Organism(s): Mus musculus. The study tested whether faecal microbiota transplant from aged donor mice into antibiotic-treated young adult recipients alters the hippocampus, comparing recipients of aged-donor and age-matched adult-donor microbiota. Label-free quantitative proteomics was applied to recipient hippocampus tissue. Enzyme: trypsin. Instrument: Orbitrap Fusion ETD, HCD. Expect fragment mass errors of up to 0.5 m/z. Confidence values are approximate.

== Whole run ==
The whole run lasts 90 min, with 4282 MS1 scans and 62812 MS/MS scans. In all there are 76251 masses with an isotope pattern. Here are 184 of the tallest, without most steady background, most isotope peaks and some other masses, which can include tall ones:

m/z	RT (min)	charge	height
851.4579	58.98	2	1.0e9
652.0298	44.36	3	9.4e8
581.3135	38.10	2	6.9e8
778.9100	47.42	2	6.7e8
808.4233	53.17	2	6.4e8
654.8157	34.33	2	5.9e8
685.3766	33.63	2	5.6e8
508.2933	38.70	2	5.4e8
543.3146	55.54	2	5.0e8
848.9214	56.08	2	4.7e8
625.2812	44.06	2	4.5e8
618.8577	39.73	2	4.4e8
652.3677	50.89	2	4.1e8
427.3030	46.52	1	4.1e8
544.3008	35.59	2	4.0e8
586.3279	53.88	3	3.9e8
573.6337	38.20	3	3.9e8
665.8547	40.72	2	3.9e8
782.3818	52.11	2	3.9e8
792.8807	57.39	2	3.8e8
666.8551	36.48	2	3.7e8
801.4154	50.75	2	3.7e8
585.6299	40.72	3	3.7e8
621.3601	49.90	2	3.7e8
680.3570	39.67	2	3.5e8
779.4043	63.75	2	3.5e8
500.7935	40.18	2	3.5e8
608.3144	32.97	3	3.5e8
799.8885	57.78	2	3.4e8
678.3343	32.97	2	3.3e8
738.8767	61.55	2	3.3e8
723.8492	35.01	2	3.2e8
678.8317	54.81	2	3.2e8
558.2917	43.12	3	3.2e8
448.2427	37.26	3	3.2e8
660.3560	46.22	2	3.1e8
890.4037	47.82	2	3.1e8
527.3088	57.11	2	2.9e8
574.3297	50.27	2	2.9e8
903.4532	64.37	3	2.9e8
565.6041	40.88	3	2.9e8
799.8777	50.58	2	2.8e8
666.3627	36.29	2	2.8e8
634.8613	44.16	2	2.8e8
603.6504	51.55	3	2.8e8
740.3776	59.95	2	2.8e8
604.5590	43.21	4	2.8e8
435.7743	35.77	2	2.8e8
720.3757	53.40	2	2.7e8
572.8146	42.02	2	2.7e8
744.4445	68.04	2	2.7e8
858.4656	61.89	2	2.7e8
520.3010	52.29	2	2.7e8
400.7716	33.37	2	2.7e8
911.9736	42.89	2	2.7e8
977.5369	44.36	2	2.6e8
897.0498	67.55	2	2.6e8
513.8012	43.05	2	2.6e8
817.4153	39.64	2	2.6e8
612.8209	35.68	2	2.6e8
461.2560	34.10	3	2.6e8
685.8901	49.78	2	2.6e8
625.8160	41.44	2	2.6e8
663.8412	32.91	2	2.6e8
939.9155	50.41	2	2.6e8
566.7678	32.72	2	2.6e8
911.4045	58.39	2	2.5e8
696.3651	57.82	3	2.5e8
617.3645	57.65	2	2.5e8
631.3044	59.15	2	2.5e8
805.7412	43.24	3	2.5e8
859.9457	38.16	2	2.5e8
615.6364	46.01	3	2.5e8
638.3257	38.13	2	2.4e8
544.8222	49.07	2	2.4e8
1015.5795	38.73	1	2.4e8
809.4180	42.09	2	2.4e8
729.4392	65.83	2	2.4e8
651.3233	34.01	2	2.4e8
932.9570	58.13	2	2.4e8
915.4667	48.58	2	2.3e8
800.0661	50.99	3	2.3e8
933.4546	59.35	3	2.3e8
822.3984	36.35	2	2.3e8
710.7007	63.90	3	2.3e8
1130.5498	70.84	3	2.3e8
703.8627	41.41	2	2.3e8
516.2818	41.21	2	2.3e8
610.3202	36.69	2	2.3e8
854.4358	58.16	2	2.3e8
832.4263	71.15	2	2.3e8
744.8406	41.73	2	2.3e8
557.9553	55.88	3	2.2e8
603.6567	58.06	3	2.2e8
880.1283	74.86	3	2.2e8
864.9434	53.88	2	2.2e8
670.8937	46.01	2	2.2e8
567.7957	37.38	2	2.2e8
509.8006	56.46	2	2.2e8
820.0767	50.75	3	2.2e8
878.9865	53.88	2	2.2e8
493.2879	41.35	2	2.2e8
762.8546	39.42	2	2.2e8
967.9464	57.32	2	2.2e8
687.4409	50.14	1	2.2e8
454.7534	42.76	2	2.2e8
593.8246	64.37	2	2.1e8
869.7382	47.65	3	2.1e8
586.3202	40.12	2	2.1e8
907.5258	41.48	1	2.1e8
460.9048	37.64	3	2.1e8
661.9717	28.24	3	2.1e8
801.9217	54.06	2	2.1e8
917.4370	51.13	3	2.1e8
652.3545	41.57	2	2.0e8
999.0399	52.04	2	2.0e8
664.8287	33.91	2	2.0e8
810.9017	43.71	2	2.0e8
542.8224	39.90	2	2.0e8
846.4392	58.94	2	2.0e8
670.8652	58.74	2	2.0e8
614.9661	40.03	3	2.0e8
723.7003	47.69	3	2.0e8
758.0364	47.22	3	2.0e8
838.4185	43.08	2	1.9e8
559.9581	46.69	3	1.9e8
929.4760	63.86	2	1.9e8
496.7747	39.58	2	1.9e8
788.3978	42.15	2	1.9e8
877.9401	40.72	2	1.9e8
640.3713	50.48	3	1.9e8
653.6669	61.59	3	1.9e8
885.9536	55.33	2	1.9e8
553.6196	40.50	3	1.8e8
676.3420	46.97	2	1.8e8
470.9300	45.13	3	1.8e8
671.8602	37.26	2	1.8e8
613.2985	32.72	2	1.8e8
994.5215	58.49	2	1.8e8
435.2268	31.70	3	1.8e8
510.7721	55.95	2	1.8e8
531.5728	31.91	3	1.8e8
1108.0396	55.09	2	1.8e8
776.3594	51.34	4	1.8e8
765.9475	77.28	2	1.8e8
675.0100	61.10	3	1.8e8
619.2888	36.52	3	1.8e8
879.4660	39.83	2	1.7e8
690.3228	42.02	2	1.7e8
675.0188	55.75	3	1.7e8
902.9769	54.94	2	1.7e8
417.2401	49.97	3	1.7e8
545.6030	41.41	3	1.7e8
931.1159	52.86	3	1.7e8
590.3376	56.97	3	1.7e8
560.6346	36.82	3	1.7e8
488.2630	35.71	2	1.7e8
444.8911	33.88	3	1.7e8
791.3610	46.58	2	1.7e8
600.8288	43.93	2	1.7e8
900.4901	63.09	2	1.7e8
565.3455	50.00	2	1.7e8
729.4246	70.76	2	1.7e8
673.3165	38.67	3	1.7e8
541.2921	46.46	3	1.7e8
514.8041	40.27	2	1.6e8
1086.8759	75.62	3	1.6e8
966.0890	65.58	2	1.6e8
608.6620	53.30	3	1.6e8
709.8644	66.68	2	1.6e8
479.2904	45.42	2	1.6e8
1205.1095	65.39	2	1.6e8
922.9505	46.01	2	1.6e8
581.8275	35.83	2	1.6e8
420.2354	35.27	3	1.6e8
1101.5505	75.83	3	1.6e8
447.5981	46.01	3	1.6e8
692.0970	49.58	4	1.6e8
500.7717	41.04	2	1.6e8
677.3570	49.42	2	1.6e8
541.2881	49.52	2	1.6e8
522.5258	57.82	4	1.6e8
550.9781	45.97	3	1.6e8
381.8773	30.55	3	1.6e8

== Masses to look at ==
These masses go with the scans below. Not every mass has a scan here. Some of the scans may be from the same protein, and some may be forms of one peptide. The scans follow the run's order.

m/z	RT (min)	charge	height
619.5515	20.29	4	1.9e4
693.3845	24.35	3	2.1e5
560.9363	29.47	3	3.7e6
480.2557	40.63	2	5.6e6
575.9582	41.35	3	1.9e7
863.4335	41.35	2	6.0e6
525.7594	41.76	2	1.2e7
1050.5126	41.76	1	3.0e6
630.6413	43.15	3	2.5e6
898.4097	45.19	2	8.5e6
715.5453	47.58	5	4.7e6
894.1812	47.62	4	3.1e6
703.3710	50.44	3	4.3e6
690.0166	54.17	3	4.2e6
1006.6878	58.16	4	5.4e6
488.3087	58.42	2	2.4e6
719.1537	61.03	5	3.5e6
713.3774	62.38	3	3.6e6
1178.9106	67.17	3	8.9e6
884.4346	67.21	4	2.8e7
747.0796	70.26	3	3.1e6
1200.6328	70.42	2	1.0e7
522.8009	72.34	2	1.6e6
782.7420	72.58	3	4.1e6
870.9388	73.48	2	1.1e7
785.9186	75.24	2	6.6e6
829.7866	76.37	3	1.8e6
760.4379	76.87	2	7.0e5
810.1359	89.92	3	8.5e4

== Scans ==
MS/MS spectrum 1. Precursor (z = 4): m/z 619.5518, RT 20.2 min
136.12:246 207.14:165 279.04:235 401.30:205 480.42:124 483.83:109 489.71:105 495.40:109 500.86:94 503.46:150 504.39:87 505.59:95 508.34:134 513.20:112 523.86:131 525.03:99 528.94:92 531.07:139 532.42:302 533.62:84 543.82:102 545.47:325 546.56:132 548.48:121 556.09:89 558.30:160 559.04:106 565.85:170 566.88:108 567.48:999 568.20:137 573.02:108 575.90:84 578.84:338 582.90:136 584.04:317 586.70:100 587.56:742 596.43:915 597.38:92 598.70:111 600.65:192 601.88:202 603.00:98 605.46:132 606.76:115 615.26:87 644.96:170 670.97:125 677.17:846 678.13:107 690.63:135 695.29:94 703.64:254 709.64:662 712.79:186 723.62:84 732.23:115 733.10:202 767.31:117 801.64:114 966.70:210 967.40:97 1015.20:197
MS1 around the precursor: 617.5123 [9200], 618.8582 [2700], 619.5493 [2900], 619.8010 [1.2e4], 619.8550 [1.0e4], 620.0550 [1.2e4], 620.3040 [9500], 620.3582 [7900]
Assignments: 480.42 is y4+, 567.48 is y5+, 605.46 is y11++, 578.84 is y15+++, 966.70 is y17++, 1015.20 is y18++, 709.64 is y19+++, 279.04 is b2+, 596.43 is y11-H2O++, 677.17 is y18+++ or b12++, 615.26 is parent-H2O++++, 136.12 is imm. Y
Rank 1: YDAPPPTLHHHSPHSPHSPHAR
Confidence in the match: almost certain
Protein: SH3 and multiple ankyrin repeat domains protein 1 (Shank1, D3YZU1)

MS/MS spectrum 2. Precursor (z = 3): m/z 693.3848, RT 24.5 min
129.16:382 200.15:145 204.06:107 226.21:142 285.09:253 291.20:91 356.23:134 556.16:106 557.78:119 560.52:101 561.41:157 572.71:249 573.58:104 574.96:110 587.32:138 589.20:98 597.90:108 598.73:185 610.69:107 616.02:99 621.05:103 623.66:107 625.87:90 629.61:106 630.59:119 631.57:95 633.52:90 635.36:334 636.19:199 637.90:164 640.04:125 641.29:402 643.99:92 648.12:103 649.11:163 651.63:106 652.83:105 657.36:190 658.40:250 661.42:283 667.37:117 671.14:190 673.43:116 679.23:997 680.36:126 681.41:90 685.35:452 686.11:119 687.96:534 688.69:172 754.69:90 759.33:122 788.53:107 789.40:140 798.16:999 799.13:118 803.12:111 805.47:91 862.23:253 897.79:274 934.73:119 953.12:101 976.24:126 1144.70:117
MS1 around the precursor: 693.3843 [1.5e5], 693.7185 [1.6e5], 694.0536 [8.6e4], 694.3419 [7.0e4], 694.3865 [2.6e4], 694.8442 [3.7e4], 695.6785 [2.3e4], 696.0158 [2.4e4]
Assignments: 204.06 is y2+, 291.20 is y3+, 805.47 is y8+, 1144.70 is y11+, 572.71 is y11++, 685.35 is y13++, 798.16 is y15++, 862.23 is y16++, 897.79 is y17++, 641.29 is y18+++, 285.09 is b2+, 356.23 is b3+, 934.73 is b8+, 673.43 is y7-H2O+, 129.16 is a1+ or y1-H2O+, 788.53 is b7-H2O+ or y8-NH3+
Rank 1: (carb)-IQAKPKPKPNQNLSEASGK
Confidence in the match: highly likely
Protein: Synaptopodin (Synpo, Q8CC35)

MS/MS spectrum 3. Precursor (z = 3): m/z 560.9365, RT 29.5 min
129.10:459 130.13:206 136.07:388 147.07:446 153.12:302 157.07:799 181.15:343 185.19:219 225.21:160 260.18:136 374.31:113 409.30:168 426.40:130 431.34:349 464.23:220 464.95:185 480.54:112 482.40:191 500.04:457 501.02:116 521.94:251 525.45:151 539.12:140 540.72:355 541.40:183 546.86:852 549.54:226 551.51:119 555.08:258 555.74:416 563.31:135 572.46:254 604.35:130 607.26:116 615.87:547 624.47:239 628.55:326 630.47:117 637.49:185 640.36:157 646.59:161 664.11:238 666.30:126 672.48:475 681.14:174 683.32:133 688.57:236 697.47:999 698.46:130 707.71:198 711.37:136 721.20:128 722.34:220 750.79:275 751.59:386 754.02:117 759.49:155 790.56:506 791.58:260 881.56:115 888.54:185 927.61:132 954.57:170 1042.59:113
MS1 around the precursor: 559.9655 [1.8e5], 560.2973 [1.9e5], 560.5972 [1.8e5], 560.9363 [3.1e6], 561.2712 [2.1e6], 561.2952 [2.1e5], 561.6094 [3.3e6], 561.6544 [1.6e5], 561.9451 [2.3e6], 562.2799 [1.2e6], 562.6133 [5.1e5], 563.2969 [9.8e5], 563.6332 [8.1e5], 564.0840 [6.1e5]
Assignments: 147.07 is y1+, 260.18 is y2+, 604.35 is y6+, 790.56 is y8+, 927.61 is y9+, 464.23 is y9++, 500.04 is y10++, 628.55 is y13++, 664.11 is y14++, 707.71 is y15++, 750.79 is y16++, 181.15 is b1+, 683.32 is b7+, 539.12 is b11++, 711.37 is b15++, 129.10 is y1-H2O+, 153.12 is a1+, 555.08 is parent-H2O+++, 791.58 is y8+ iso1
Rank 1: (carb)-HSSAAADAHGEGSSLLK
Confidence in the match: more likely than not
Protein: Oxidation resistance protein 1 (Oxr1, Q4KMM3), if the peptide is right

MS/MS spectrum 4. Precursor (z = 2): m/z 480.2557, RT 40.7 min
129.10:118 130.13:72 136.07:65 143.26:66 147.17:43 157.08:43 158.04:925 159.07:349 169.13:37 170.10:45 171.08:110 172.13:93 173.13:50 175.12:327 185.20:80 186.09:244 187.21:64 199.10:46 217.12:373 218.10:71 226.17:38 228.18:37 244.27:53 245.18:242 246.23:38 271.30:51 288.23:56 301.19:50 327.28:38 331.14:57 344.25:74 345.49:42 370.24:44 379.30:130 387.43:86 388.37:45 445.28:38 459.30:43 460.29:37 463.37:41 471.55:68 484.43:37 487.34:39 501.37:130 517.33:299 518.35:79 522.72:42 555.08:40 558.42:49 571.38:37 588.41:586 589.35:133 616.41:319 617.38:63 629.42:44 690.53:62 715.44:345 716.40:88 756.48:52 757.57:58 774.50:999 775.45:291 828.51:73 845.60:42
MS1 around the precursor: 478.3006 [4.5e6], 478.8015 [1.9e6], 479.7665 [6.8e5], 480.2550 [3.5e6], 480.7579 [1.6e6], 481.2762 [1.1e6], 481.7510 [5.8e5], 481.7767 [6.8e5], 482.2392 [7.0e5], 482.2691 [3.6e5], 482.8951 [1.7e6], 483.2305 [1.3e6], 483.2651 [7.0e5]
Assignments: 175.12 is y1+, 459.30 is y4+, 244.27 is b2+, 501.37 is b5+, 558.42 is b6+, 157.08 is y1-H2O+, 158.04 is y1-NH3+, 226.17 is b2-H2O+, 370.24 is b4-H2O+
Rank 1: DQSGLGARR
Confidence in the match: almost certain
Protein: Htf9-c protein (Htf9-c, P70220)

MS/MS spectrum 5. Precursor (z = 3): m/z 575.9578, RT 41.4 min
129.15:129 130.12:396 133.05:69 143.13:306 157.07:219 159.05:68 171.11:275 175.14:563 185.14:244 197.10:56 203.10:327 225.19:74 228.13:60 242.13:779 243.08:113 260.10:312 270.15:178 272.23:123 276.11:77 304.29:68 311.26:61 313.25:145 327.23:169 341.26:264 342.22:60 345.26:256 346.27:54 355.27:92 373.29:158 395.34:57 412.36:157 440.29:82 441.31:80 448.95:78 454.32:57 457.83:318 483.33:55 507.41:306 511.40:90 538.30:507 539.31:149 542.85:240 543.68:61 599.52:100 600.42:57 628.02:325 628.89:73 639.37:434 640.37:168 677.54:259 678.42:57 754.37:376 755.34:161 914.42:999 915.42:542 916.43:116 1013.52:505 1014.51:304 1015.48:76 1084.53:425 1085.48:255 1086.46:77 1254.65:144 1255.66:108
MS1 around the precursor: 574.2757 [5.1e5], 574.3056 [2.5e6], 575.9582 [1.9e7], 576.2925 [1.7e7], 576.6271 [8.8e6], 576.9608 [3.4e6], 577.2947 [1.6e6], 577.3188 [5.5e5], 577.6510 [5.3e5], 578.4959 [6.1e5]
Assignments: 175.14 is y1+, 304.29 is y2+, 538.30 is y4+, 639.37 is y5+, 754.37 is y6+, 914.42 is y7+, 457.83 is y7++, 1013.52 is y8+, 507.41 is y8++, 1084.53 is y9+, 542.85 is y9++, 599.52 is y10++, 1254.65 is y11+, 628.02 is y11++, 677.54 is y12++, 203.10 is b2+, 260.10 is b3+, 373.29 is b4+, 157.07 is y1-H2O+, 185.14 is b2-H2O+, 242.13 is b3-H2O+, 355.27 is b4-H2O+, 454.32 is b5-H2O+, 511.40 is b6-H2O+, 345.26 is a4+, 539.31 is y4+ iso1, 640.37 is y5+ iso1, 755.34 is y6+ iso1, 915.42 is y7+ iso1, 1014.51 is y8+ iso1, 1085.48 is y9+ iso1, 1255.66 is y11+ iso1
Rank 1: TTGLVGLAVC(cam)DTPHER
Confidence in the match: almost certain
Protein: NADH dehydrogenase [ubiquinone] 1 alpha subcomplex subunit 5 (Ndufa5, Q9CPP6)

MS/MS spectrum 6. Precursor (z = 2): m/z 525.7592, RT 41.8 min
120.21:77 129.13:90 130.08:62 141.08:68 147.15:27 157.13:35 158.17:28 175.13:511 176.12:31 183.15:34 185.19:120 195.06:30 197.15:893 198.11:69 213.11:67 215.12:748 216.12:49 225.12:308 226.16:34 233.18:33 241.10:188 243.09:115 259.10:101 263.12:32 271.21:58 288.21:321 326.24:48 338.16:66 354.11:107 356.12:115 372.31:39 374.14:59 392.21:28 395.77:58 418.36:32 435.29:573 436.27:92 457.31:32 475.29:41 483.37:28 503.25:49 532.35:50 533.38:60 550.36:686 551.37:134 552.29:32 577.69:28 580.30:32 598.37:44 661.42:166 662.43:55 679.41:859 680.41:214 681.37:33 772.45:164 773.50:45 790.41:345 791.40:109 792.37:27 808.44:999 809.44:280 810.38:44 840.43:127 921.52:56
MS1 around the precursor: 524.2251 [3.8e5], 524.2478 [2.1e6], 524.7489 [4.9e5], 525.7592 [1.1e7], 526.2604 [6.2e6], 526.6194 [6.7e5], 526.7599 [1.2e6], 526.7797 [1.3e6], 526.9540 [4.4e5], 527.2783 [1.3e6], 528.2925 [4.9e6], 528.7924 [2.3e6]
Assignments: 175.13 is y1+, 288.21 is y2+, 435.29 is y3+, 550.36 is y4+, 679.41 is y5+, 808.44 is y6+, 921.52 is y7+, 243.09 is b2+, 372.31 is b3+, 157.13 is y1-H2O+, 271.21 is y2-NH3+, 532.35 is y4-H2O+, 533.38 is y4-NH3+, 661.42 is y5-H2O+, 225.12 is b2-H2O+, 354.11 is b3-H2O+, 215.12 is a2+, 120.21 is imm. F, 436.27 is y3+ iso1, 551.37 is y4+ iso1, 662.43 is y5-H2O+ iso1, 680.41 is y5+ iso1, 809.44 is y6+ iso1
Rank 1: ELEEDFIR
Confidence in the match: almost certain
Protein: Coactosin-like protein (Cotl1, Q9CQI6)

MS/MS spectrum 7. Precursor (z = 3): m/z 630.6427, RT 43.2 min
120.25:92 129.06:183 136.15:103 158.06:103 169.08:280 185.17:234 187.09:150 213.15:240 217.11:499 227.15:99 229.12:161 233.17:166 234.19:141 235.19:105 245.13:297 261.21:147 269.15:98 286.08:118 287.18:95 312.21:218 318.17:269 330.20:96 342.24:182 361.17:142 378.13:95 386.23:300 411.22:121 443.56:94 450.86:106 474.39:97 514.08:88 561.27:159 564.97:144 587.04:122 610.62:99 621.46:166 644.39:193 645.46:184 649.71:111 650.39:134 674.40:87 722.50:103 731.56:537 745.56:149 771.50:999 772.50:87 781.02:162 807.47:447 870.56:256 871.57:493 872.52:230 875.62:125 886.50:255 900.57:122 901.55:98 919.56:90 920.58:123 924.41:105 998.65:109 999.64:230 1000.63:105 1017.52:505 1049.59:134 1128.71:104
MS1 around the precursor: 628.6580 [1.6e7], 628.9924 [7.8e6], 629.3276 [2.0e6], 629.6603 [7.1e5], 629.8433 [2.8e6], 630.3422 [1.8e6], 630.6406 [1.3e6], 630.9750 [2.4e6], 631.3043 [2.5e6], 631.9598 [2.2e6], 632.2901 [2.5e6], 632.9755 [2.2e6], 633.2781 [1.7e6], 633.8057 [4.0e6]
Assignments: 924.41 is y8+, 1128.71 is y10+, 564.97 is y10++, 649.71 is y12++, 731.56 is y13++, 781.02 is y14++, 229.12 is b2+, 129.06 is y1-H2O+, 217.11 is y2-NH3+, 312.21 is b3-H2O+, 411.22 is b4-H2O+, 330.20 is b3+ or y3-NH3+, 621.46 is y5+ or y11++, 120.25 is imm. F, 136.15 is imm. Y
Rank 1: (carb)-ANTVYGLGFSSEHHLSK
Confidence in the match: more likely than not
Protein: Homer protein homolog 1 (Homer1, Q9Z2Y3), if the peptide is right

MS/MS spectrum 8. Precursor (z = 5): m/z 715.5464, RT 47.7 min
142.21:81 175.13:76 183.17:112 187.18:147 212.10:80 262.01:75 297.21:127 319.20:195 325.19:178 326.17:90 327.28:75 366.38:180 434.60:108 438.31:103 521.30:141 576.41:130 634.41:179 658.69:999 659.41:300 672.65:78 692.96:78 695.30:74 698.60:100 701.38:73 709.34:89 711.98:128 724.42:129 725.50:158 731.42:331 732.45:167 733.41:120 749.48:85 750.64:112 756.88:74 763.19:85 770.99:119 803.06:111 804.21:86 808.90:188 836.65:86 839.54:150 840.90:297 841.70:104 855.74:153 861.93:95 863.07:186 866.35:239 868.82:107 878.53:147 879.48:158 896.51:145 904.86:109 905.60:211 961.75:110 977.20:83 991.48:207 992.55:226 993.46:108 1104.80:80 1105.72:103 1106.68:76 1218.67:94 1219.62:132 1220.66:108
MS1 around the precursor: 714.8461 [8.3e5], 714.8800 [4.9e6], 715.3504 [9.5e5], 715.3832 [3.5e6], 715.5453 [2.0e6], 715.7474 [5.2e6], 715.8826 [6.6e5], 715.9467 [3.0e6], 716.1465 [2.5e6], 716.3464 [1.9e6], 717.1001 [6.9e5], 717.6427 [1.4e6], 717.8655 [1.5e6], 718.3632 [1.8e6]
Assignments: 175.13 is y1+, 262.01 is y2+, 319.20 is y3+, 521.30 is y5+, 634.41 is y6+, 731.42 is y7+, 366.38 is y7++, 576.41 is y10++, 855.74 is y15++, 904.86 is y16++, 961.75 is y17++, 977.20 is y25+++, 896.51 is b8+, 878.53 is b8-H2O+, 187.18 is a2+, 732.45 is y7+ iso1
Rank 1: LTEAC(cam)AHLRDPDC(cam)LLVATDRDPWHPLSDGSR
Confidence in the match: almost certain
Protein: Chronophin (Pdxp, P60487)

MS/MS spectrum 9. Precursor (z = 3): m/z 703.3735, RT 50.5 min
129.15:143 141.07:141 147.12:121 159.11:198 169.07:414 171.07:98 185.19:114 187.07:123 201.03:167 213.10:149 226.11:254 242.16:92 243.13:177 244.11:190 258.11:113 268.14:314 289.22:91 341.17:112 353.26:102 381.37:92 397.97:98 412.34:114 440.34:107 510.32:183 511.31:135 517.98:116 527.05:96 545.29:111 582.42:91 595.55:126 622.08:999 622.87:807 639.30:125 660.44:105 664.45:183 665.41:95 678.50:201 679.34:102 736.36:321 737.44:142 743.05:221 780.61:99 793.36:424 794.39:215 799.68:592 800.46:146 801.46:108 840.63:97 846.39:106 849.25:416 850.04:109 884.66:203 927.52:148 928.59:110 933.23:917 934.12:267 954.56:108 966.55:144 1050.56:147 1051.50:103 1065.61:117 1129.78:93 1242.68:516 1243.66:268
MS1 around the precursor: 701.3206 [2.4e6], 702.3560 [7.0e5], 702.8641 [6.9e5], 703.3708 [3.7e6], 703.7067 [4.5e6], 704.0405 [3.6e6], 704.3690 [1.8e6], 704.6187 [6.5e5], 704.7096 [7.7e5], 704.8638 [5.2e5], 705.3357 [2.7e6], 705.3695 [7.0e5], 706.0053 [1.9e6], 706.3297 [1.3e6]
Assignments: 147.12 is y1+, 289.22 is y3+, 664.45 is y6+, 1242.68 is y11+, 622.08 is y11++, 678.50 is y12++, 743.05 is y13++, 799.68 is y14++, 849.25 is y15++, 884.66 is y16++, 933.23 is y17++, 244.11 is b2+, 341.17 is b3+, 412.34 is b4+, 1050.56 is b10+, 129.15 is y1-H2O+, 226.11 is b2-H2O+, 665.41 is y6+ iso1, 1051.50 is b10+ iso1, 1243.66 is y11+ iso1
Rank 1: (carb)-SIPAVLEIPSKEHPYDAAK
Confidence in the match: highly likely
Protein: V-type proton ATPase subunit F (Atp6v1f, Q9D1K2)

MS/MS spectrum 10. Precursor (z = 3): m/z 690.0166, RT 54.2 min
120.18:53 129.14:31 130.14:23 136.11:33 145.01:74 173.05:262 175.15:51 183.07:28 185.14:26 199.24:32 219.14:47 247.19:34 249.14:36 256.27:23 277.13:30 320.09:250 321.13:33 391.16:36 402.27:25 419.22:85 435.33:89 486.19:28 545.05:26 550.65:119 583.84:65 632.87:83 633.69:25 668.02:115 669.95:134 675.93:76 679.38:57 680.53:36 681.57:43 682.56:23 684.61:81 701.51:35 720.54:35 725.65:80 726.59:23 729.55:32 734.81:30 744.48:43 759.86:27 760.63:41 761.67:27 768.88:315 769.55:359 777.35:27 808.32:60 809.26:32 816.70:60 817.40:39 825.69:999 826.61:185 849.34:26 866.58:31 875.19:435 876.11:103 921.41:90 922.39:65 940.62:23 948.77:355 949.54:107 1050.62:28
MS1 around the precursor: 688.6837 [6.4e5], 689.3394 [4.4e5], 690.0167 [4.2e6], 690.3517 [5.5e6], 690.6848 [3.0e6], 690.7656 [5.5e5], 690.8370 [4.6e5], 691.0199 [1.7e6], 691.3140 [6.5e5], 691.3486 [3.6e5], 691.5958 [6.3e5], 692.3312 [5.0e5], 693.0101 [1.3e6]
Against scan 6, the neutral mass is about 1017.52 Da heavier. The peaks in common include scan 6's y1+, y3+, y5+ and y7+.
Assignments: 175.15 is y1+, 435.33 is y3+, 679.38 is y5+, 921.41 is y7+, 1050.62 is y8+, 668.02 is y10++, 725.65 is y11++, 768.88 is y12++, 825.69 is y13++, 550.65 is y13+++, 875.19 is y14++, 948.77 is y15++, 632.87 is y15+++, 173.05 is b1+, 320.09 is b2+, 419.22 is b3+, 391.16 is a3+, 120.18 is imm. F, 922.39 is y7+ iso1
Rank 1: (carb)-EFVISDRKELEEDFIR
Confidence in the match: highly likely
Protein: Coactosin-like protein (Cotl1, Q9CQI6)

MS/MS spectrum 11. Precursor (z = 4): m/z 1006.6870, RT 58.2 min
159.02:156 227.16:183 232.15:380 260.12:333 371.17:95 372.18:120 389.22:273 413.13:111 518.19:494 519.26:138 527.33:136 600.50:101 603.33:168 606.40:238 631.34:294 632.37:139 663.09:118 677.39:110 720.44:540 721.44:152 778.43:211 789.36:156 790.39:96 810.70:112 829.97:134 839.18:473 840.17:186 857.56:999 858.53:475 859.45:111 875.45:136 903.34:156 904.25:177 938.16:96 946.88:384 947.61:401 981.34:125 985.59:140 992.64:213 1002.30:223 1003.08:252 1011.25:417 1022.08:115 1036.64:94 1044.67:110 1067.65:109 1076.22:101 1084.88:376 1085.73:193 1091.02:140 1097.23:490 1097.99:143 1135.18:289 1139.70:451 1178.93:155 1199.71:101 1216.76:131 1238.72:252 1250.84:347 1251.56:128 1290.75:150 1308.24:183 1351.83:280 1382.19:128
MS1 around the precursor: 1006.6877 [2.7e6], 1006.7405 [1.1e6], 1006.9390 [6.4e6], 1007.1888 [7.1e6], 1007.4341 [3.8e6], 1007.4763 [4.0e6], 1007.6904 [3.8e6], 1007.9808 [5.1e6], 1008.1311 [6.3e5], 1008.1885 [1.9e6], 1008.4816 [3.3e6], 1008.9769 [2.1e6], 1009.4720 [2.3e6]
Assignments: no ion series assigned
Rank 1: not identified

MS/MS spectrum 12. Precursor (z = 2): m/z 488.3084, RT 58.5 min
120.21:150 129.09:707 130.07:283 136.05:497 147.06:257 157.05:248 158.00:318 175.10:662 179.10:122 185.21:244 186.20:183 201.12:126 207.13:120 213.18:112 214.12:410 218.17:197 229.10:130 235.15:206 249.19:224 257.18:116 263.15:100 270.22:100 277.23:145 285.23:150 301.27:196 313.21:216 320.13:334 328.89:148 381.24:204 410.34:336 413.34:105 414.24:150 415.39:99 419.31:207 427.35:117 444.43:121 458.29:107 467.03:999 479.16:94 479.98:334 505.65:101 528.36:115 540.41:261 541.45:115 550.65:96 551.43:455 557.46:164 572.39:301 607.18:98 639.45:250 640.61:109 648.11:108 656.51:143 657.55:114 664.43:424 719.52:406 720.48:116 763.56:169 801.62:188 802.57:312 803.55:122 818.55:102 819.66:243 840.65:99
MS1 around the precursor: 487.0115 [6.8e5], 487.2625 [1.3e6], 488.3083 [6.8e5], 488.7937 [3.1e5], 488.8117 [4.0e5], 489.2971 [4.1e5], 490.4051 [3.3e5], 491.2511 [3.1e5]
Assignments: 175.10 is y1+, 444.43 is y3+, 557.46 is y4+, 656.51 is y5+, 328.89 is y5++, 410.34 is y6++, 157.05 is b1+, 320.13 is b2+, 419.31 is b3+, 313.21 is y2-H2O+, 639.45 is y5-NH3+, 129.09 is a1+, 136.05 is imm. Y, 640.61 is y5-NH3+ iso1
Rank 1: (carb)-IYVLLRR
Confidence in the match: about even
Not ruled out: (carb)-LYVLLRR (about even)
Protein: Enhancer of rudimentary homolog (Erh, P84089)

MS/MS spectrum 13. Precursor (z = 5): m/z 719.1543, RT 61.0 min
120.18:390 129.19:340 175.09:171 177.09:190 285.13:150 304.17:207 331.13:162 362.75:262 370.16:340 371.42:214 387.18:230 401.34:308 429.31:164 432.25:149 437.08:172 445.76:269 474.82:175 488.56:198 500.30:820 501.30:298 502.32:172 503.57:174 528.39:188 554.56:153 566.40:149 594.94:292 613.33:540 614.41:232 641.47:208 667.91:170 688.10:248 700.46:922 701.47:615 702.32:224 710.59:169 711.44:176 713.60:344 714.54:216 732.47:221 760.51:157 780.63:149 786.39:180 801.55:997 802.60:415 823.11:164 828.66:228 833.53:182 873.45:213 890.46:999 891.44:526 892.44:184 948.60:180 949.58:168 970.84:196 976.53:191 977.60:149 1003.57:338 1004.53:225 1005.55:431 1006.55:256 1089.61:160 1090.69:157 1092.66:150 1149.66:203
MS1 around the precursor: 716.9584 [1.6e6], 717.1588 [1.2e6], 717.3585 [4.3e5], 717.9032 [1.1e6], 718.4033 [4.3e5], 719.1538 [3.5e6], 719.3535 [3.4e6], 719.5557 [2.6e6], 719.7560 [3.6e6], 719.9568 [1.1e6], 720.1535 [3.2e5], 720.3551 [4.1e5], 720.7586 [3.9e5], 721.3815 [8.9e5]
Assignments: 175.09 is y1+, 304.17 is y2+, 732.47 is b6+, 833.53 is b7+, 890.46 is b8+, 445.76 is b8++, 1003.57 is b9+, 566.40 is b10++, 594.94 is b11++, 873.45 is b8-NH3+, 120.18 is imm. F, 891.44 is b8+ iso1, 1004.53 is b9+ iso1
Rank 1: KLSDQC(cam)TGLQGFLVFHSFGGGTGSGFTSLLM(cam)ER
Confidence in the match: less likely
Not ruled out: KLSDQC(cam)TGLQGFLVFH(cam)SFGGGTGSGFTSLLMER (less likely)
Protein: Tubulin alpha-4A chain (Tuba4a, P68368), if the peptide is right

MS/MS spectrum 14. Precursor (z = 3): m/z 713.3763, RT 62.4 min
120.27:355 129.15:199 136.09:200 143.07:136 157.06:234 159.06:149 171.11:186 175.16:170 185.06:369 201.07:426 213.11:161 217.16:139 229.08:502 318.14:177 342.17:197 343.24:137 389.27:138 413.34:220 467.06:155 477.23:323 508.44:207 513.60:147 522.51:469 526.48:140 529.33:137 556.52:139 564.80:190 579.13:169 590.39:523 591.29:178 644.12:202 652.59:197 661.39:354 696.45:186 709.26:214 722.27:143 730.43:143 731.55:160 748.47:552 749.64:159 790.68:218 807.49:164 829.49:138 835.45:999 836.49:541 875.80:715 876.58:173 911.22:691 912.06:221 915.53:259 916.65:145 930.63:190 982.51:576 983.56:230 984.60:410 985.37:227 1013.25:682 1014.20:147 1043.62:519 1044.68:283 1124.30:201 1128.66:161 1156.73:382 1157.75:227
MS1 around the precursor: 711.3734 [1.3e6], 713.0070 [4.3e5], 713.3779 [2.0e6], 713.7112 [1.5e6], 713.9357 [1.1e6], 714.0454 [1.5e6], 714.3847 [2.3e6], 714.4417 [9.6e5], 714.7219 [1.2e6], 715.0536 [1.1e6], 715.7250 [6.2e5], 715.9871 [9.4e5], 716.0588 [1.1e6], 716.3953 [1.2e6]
Assignments: 175.16 is y1+, 477.23 is y4+, 590.39 is y5+, 661.39 is y6+, 748.47 is y7+, 835.45 is y8+, 982.51 is y9+, 790.68 is y14++, 875.80 is y16++, 911.22 is y17++, 984.60 is y18++, 1013.25 is y19++, 171.11 is b2+, 318.14 is b3+, 389.27 is b4+, 915.53 is b9+, 1043.62 is b10+, 522.51 is b10++, 1156.73 is b11+, 579.13 is b11++, 652.59 is b12++, 143.07 is a2+, 730.43 is y7-H2O+ or b14-H2O++, 120.27 is imm. F, 591.29 is y5+ iso1, 749.64 is y7+ iso1, 836.49 is y8+ iso1, 916.65 is b9+ iso1, 983.56 is y9+ iso1, 1044.68 is b10+ iso1, 1157.75 is b11+ iso1
Rank 1: LGFAGLRAEQLFSSALC(cam)AAR
Confidence in the match: almost certain
Protein: Chronophin (Pdxp, P60487)

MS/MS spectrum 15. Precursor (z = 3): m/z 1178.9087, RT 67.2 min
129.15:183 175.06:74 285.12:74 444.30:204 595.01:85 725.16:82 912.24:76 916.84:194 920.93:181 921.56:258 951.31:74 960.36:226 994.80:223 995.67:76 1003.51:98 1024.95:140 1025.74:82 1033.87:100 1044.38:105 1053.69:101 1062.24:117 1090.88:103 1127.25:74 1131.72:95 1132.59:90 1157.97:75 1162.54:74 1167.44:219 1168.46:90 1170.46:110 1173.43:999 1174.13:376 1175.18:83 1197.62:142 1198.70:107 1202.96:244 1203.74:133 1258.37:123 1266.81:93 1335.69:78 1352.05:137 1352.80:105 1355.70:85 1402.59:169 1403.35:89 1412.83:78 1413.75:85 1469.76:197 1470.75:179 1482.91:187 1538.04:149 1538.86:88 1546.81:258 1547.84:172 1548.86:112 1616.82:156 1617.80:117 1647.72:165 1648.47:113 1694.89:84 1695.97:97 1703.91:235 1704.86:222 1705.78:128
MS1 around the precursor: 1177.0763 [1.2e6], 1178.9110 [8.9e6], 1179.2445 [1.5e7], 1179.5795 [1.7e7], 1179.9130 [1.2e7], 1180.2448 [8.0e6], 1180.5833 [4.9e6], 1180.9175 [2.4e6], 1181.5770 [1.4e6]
Assignments: 175.06 is y1+, 1197.62 is y11+, 1355.70 is y13+, 1412.83 is y14+, 1469.76 is y15+, 1616.82 is y16+, 920.93 is y18++, 994.80 is y19++, 1044.38 is y20++, 1174.13 is y22++, 1202.96 is y23++, 1266.81 is y24++, 1352.05 is y26++, 1402.59 is y27++, 1647.72 is y31++, 444.30 is b4+, 1003.51 is b9+, 1131.72 is b10+, 595.01 is b11++, 1335.69 is b12+, 725.16 is b13++, 1694.89 is b15+, 916.84 is b16++, 960.36 is b17++, 1033.87 is b18++, 1062.24 is b19++, 1090.88 is b20++, 912.24 is y18-H2O++, 1053.69 is y9+ or b19-NH3++, 1703.91 is y17+ or y32++, 1198.70 is y11+ iso1, 1413.75 is y14+ iso1, 1470.75 is y15+ iso1, 1617.80 is y16+ iso1
Rank 1: KLSDQC(cam)TGLQGFLVFHSFGGGTGSGFTSLLMER
Confidence in the match: almost certain
Protein: Tubulin alpha-4A chain (Tuba4a, P68368)

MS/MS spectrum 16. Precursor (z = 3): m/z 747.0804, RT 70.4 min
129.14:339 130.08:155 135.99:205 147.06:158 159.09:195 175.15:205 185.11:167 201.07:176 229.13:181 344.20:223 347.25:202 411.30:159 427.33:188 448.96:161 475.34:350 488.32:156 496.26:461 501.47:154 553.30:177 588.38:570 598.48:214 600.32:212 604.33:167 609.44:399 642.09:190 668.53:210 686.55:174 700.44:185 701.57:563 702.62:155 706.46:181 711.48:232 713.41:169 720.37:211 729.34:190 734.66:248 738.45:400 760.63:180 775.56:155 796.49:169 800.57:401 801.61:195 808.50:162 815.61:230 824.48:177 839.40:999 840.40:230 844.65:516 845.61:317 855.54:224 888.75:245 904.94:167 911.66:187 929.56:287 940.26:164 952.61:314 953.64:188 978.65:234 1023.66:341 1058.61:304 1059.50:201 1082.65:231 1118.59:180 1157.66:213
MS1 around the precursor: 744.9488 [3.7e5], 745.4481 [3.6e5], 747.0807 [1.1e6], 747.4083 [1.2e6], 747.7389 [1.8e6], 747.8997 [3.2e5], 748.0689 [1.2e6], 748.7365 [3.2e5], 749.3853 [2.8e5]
Assignments: no ion series assigned
Rank 1: no peptide assigned

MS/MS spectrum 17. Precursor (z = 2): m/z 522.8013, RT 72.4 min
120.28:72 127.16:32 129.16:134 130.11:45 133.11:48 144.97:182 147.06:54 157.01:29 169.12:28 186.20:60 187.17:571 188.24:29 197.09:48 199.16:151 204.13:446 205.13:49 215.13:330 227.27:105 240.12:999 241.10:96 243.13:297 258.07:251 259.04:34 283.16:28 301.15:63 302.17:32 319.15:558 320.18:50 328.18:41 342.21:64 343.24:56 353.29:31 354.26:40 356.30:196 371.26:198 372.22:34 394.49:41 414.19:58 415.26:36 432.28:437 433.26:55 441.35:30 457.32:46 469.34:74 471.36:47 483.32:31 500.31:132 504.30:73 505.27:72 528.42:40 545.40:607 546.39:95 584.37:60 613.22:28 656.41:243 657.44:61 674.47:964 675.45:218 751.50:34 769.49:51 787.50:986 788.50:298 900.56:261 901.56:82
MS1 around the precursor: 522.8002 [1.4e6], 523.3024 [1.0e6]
Assignments: 147.06 is y1+, 204.13 is y2+, 319.15 is y3+, 432.28 is y4+, 545.40 is y5+, 674.47 is y6+, 787.50 is y7+, 900.56 is y8+, 144.97 is b1+, 258.07 is b2+, 371.26 is b3+, 500.31 is b4+, 129.16 is y1-H2O+, 186.20 is y2-H2O+, 187.17 is y2-NH3+, 301.15 is y3-H2O+, 414.19 is y4-H2O+, 528.42 is y5-NH3+, 656.41 is y6-H2O+, 769.49 is y7-H2O+, 240.12 is b2-H2O+, 353.29 is b3-H2O+, 372.22 is b3+ iso1, 433.26 is y4+ iso1, 546.39 is y5+ iso1, 675.45 is y6+ iso1, 788.50 is y7+ iso1, 901.56 is y8+ iso1
Rank 1: (carb)-TLLEILDGK
Confidence in the match: highly likely
Protein: Homer protein homolog 1 (Homer1, Q9Z2Y3)

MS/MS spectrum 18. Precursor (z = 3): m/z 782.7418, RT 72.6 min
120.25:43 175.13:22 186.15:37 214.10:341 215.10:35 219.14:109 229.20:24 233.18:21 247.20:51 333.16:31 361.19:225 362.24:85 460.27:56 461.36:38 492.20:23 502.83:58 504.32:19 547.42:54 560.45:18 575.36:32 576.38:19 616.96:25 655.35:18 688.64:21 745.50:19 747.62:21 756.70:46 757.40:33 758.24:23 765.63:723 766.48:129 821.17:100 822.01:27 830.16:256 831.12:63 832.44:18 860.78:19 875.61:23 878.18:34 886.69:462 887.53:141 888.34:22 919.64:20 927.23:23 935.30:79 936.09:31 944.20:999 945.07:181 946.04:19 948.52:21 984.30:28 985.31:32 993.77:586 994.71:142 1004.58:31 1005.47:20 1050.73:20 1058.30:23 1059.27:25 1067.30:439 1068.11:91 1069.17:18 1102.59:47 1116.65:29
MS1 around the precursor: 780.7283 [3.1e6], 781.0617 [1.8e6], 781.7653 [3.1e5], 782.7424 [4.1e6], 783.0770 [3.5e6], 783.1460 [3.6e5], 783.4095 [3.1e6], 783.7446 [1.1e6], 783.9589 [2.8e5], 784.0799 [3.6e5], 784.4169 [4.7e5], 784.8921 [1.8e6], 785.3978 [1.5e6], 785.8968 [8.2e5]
Assignments: 175.13 is y1+, 492.20 is y4+, 875.61 is y7+, 1004.58 is y8+, 502.83 is y8++, 616.96 is y10++, 765.63 is y13++, 830.16 is y14++, 886.69 is y15++, 944.20 is y16++, 993.77 is y17++, 1067.30 is y18++, 1116.65 is y19++, 214.10 is b2+, 361.19 is b3+, 460.27 is b4+, 575.36 is b5+, 1102.59 is y9-NH3+, 821.17 is y14-H2O++, 186.15 is a2+, 333.16 is a3+, 120.25 is imm. F, 1005.47 is y8+ iso1
Rank 1: (carb)-AVFVDLEPTVIDEIRNGPYR
Confidence in the match: more likely than not
Protein: Tubulin alpha-4A chain (Tuba4a, P68368), if the peptide is right

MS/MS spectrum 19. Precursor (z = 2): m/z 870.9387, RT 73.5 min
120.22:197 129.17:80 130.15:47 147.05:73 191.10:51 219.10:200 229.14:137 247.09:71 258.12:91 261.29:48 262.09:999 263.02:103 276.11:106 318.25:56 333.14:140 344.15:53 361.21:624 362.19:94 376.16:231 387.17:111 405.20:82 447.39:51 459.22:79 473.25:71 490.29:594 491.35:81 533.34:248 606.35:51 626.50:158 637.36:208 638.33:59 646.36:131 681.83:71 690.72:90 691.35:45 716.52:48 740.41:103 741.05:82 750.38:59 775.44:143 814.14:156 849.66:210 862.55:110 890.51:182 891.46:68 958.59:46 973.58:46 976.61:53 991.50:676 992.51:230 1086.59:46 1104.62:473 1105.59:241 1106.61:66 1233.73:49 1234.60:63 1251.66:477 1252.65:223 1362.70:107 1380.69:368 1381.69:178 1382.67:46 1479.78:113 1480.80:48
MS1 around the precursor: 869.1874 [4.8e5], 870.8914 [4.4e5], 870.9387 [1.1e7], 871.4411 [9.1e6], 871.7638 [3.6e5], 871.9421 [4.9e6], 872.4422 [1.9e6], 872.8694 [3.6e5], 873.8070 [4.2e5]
Assignments: 147.05 is y1+, 276.11 is y2+, 405.20 is y3+, 533.34 is y4+, 646.36 is y5+, 775.44 is y6+, 890.51 is y7+, 991.50 is y8+, 1104.62 is y9+, 1251.66 is y10+, 626.50 is y10++, 1380.69 is y11+, 690.72 is y11++, 1479.78 is y12+, 740.41 is y12++, 814.14 is y13++, 262.09 is b2+, 361.21 is b3+, 490.29 is b4+, 637.36 is b5+, 750.38 is b6+, 129.17 is y1-H2O+, 258.12 is y2-H2O+, 387.17 is y3-H2O+, 973.58 is y8-H2O+, 1086.59 is y9-H2O+, 1233.73 is y10-H2O+, 1234.60 is y10-NH3+, 1362.70 is y11-H2O+, 681.83 is y11-H2O++, 344.15 is b3-NH3+, 473.25 is b4-NH3+, 333.14 is a3+, 120.22 is imm. F, 362.19 is b3+ iso1, 491.35 is b4+ iso1, 638.33 is b5+ iso1, 891.46 is y7+ iso1, 992.51 is y8+ iso1, 1105.59 is y9+ iso1, 1252.65 is y10+ iso1, 1381.69 is y11+ iso1, 1480.80 is y12+ iso1
Rank 1: (carb)-AFVEFLTDEIKEEK
Confidence in the match: highly likely
Protein: Complement component 1 Q subcomponent-binding protein, mitochondrial (C1qbp, O35658)

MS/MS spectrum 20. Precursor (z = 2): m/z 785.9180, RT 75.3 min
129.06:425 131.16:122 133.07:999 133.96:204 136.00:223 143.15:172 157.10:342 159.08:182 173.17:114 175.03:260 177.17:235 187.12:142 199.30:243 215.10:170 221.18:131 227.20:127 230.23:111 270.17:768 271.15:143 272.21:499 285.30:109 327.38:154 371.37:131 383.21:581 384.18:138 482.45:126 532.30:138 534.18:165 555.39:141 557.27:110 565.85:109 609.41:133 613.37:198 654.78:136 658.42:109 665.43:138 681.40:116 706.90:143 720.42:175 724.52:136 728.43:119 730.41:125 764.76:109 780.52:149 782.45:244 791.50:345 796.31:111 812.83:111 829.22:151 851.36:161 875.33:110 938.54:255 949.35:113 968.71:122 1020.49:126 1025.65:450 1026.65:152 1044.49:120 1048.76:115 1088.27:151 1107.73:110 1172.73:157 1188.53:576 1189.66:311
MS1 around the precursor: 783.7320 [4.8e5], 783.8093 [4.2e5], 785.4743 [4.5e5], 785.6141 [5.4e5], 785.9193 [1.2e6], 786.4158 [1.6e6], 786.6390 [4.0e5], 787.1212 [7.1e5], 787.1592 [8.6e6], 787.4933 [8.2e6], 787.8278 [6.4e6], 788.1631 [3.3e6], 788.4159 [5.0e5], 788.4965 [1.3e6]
Assignments: 175.03 is y1+, 272.21 is y2+, 371.37 is y3+, 534.18 is y4+, 720.42 is y6+, 791.50 is y7+, 938.54 is y8+, 1025.65 is y9+, 1188.53 is y10+, 157.10 is b1+, 270.17 is b2+, 383.21 is b3+, 780.52 is b6+, 851.36 is b7+, 129.06 is a1+, 136.00 is imm. Y, 384.18 is b3+ iso1, 1026.65 is y9+ iso1, 1189.66 is y10+ iso1
Rank 1: (carb)-LLIYSFAGEYVPR
Confidence in the match: highly likely
Protein: Tyrosine-protein phosphatase non-receptor type substrate 1 (Sirpa, P97797)

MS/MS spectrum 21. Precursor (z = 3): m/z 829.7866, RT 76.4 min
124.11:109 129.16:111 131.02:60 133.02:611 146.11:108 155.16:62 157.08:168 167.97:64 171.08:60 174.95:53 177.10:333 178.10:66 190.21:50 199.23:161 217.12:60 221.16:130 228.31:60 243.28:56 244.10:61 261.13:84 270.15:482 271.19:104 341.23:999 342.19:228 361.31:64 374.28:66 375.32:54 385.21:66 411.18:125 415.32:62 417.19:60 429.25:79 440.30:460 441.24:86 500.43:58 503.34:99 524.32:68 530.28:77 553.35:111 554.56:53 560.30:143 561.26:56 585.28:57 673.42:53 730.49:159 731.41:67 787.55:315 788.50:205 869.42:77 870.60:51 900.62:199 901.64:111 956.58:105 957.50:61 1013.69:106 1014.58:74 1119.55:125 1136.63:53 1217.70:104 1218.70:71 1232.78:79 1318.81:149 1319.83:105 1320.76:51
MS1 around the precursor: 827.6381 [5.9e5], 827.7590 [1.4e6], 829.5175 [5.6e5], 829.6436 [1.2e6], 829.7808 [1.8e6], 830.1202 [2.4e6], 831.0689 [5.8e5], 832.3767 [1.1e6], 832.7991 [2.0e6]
Assignments: 261.13 is y2+, 131.02 is y2++, 374.28 is y3+, 503.34 is y4+, 560.30 is y5+, 673.42 is y6+, 730.49 is y7+, 787.55 is y8+, 900.62 is y9+, 1013.69 is y10+, 1217.70 is y12+, 1318.81 is y13+, 157.08 is b1+, 270.15 is b2+, 341.23 is b3+, 440.30 is b4+, 553.35 is b5+, 244.10 is y2-NH3+, 129.16 is a1+ or y1-H2O+, 441.24 is b4+ iso1, 561.26 is y5+ iso1, 731.41 is y7+ iso1, 788.50 is y8+ iso1, 901.64 is y9+ iso1, 1014.58 is y10+ iso1, 1218.70 is y12+ iso1, 1319.83 is y13+ iso1
Rank 1: (carb)-LIAVIGDEDTVTGFLLGGIGELNK
Confidence in the match: highly likely
Protein: V-type proton ATPase subunit F (Atp6v1f, Q9D1K2)

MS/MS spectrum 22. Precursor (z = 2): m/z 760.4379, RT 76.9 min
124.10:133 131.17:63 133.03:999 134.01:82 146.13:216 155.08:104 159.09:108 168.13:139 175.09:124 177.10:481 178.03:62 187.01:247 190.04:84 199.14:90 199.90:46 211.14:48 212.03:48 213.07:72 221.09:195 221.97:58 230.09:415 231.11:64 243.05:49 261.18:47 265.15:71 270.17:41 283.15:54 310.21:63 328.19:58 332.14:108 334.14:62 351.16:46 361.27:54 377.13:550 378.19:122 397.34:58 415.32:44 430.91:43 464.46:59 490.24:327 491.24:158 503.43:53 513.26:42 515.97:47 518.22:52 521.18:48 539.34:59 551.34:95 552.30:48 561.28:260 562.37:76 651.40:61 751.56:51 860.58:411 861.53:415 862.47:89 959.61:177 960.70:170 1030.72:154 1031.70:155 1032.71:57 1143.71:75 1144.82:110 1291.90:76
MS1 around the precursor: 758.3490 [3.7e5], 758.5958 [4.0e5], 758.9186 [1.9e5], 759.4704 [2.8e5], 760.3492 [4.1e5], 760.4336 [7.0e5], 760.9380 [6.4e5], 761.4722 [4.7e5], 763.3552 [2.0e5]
Assignments: 351.16 is y3+, 551.34 is y5+, 860.58 is y8+, 430.91 is y8++, 959.61 is y9+, 1030.72 is y10+, 515.97 is y10++, 1143.71 is y11+, 230.09 is b1+, 377.13 is b2+, 490.24 is b3+, 561.28 is b4+, 334.14 is y3-NH3+, 751.56 is parent-H2O++, 159.09 is imm. W, 378.19 is b2+ iso1, 562.37 is b4+ iso1
Rank 1: (carb)-WFLAVPLVSLGFK
Confidence in the match: highly likely
Protein: NADH dehydrogenase [ubiquinone] 1 alpha subcomplex subunit 9, mitochondrial (Ndufa9, Q9DC69)

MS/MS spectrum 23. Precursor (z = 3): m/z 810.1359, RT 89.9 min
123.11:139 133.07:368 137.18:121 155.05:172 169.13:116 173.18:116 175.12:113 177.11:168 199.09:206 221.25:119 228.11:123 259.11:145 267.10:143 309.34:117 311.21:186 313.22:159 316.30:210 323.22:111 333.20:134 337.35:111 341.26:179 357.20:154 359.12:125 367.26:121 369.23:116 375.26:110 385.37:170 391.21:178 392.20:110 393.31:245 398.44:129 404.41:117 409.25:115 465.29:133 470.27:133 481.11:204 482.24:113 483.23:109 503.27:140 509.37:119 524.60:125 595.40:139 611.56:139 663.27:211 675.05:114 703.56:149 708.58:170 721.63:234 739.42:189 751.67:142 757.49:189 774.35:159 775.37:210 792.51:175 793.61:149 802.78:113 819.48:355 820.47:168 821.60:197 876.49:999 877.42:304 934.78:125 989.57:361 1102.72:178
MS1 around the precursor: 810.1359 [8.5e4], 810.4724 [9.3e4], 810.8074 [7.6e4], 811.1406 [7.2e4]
Assignments: 175.12 is y1+, 333.20 is y3+, 404.41 is y4+, 503.27 is y5+, 663.27 is y6+, 819.48 is y8+, 876.49 is y9+, 989.57 is y10+, 1102.72 is y11+, 721.63 is y14++, 228.11 is b3-H2O+, 341.26 is b4-H2O+, 820.47 is y8+ iso1, 877.42 is y9+ iso1
Rank 1: ASSIFPILSAILLLLGGVC(cam)VAASR
Confidence in the match: highly likely
Protein: Voltage-dependent calcium channel gamma-8 subunit (Cacng8, Q8VHW2)

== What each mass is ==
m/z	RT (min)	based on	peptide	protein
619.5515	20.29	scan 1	YDAPPPTLHHHSPHSPHSPHAR	Shank1
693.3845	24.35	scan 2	(carb)-IQAKPKPKPNQNLSEASGK	Synpo
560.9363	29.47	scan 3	(carb)-HSSAAADAHGEGSSLLK (uncertain)	Oxr1, if the peptide is right
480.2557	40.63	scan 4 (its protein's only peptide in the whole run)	DQSGLGARR	Htf9-c (rests on one peptide)
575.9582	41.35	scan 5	TTGLVGLAVC(cam)DTPHER	Ndufa5
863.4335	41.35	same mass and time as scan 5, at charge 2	TTGLVGLAVC(cam)DTPHER	Ndufa5
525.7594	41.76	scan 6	ELEEDFIR	Cotl1
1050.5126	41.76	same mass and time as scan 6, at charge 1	ELEEDFIR	Cotl1
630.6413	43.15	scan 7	(carb)-ANTVYGLGFSSEHHLSK (uncertain)	Homer1, if the peptide is right
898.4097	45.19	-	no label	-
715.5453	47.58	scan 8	LTEAC(cam)AHLRDPDC(cam)LLVATDRDPWHPLSDGSR	Pdxp
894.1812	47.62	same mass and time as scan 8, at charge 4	LTEAC(cam)AHLRDPDC(cam)LLVATDRDPWHPLSDGSR	Pdxp
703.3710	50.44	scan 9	(carb)-SIPAVLEIPSKEHPYDAAK	Atp6v1f
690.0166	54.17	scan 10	(carb)-EFVISDRKELEEDFIR	Cotl1
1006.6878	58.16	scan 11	no label	-
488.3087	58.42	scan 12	(carb)-IYVLLRR (I or L uncertain)	Erh
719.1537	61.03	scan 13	KLSDQC(cam)TGLQGFLVFHSFGGGTGSGFTSLLM(cam)ER (only a guess)	Tuba4a, if the peptide is right
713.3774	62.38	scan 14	LGFAGLRAEQLFSSALC(cam)AAR	Pdxp
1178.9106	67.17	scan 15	KLSDQC(cam)TGLQGFLVFHSFGGGTGSGFTSLLMER	Tuba4a
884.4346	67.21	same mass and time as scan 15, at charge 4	KLSDQC(cam)TGLQGFLVFHSFGGGTGSGFTSLLMER	Tuba4a
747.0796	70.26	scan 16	no label	-
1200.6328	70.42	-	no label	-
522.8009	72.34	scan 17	(carb)-TLLEILDGK	Homer1
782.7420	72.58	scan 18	(carb)-AVFVDLEPTVIDEIRNGPYR (uncertain)	Tuba4a, if the peptide is right
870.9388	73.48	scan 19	(carb)-AFVEFLTDEIKEEK	C1qbp
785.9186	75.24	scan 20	(carb)-LLIYSFAGEYVPR	Sirpa
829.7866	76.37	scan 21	(carb)-LIAVIGDEDTVTGFLLGGIGELNK	Atp6v1f
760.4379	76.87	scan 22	(carb)-WFLAVPLVSLGFK	Ndufa9
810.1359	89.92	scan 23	ASSIFPILSAILLLLGGVC(cam)VAASR	Cacng8

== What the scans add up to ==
- Scans 6 and 10: 2 peptides of Coactosin-like protein (Cotl1, Q9CQI6). These scans cover residues 111-126 of its 142 residues.
- Scans 8 and 14: 2 peptides of Chronophin (Pdxp, P60487). These scans cover residues 75-94 and 155-185 of its 292 residues.
- Scans 9 and 21: 2 peptides of V-type proton ATPase subunit F (Atp6v1f, Q9D1K2). These scans cover residues 7-30 and 84-102 of its 119 residues.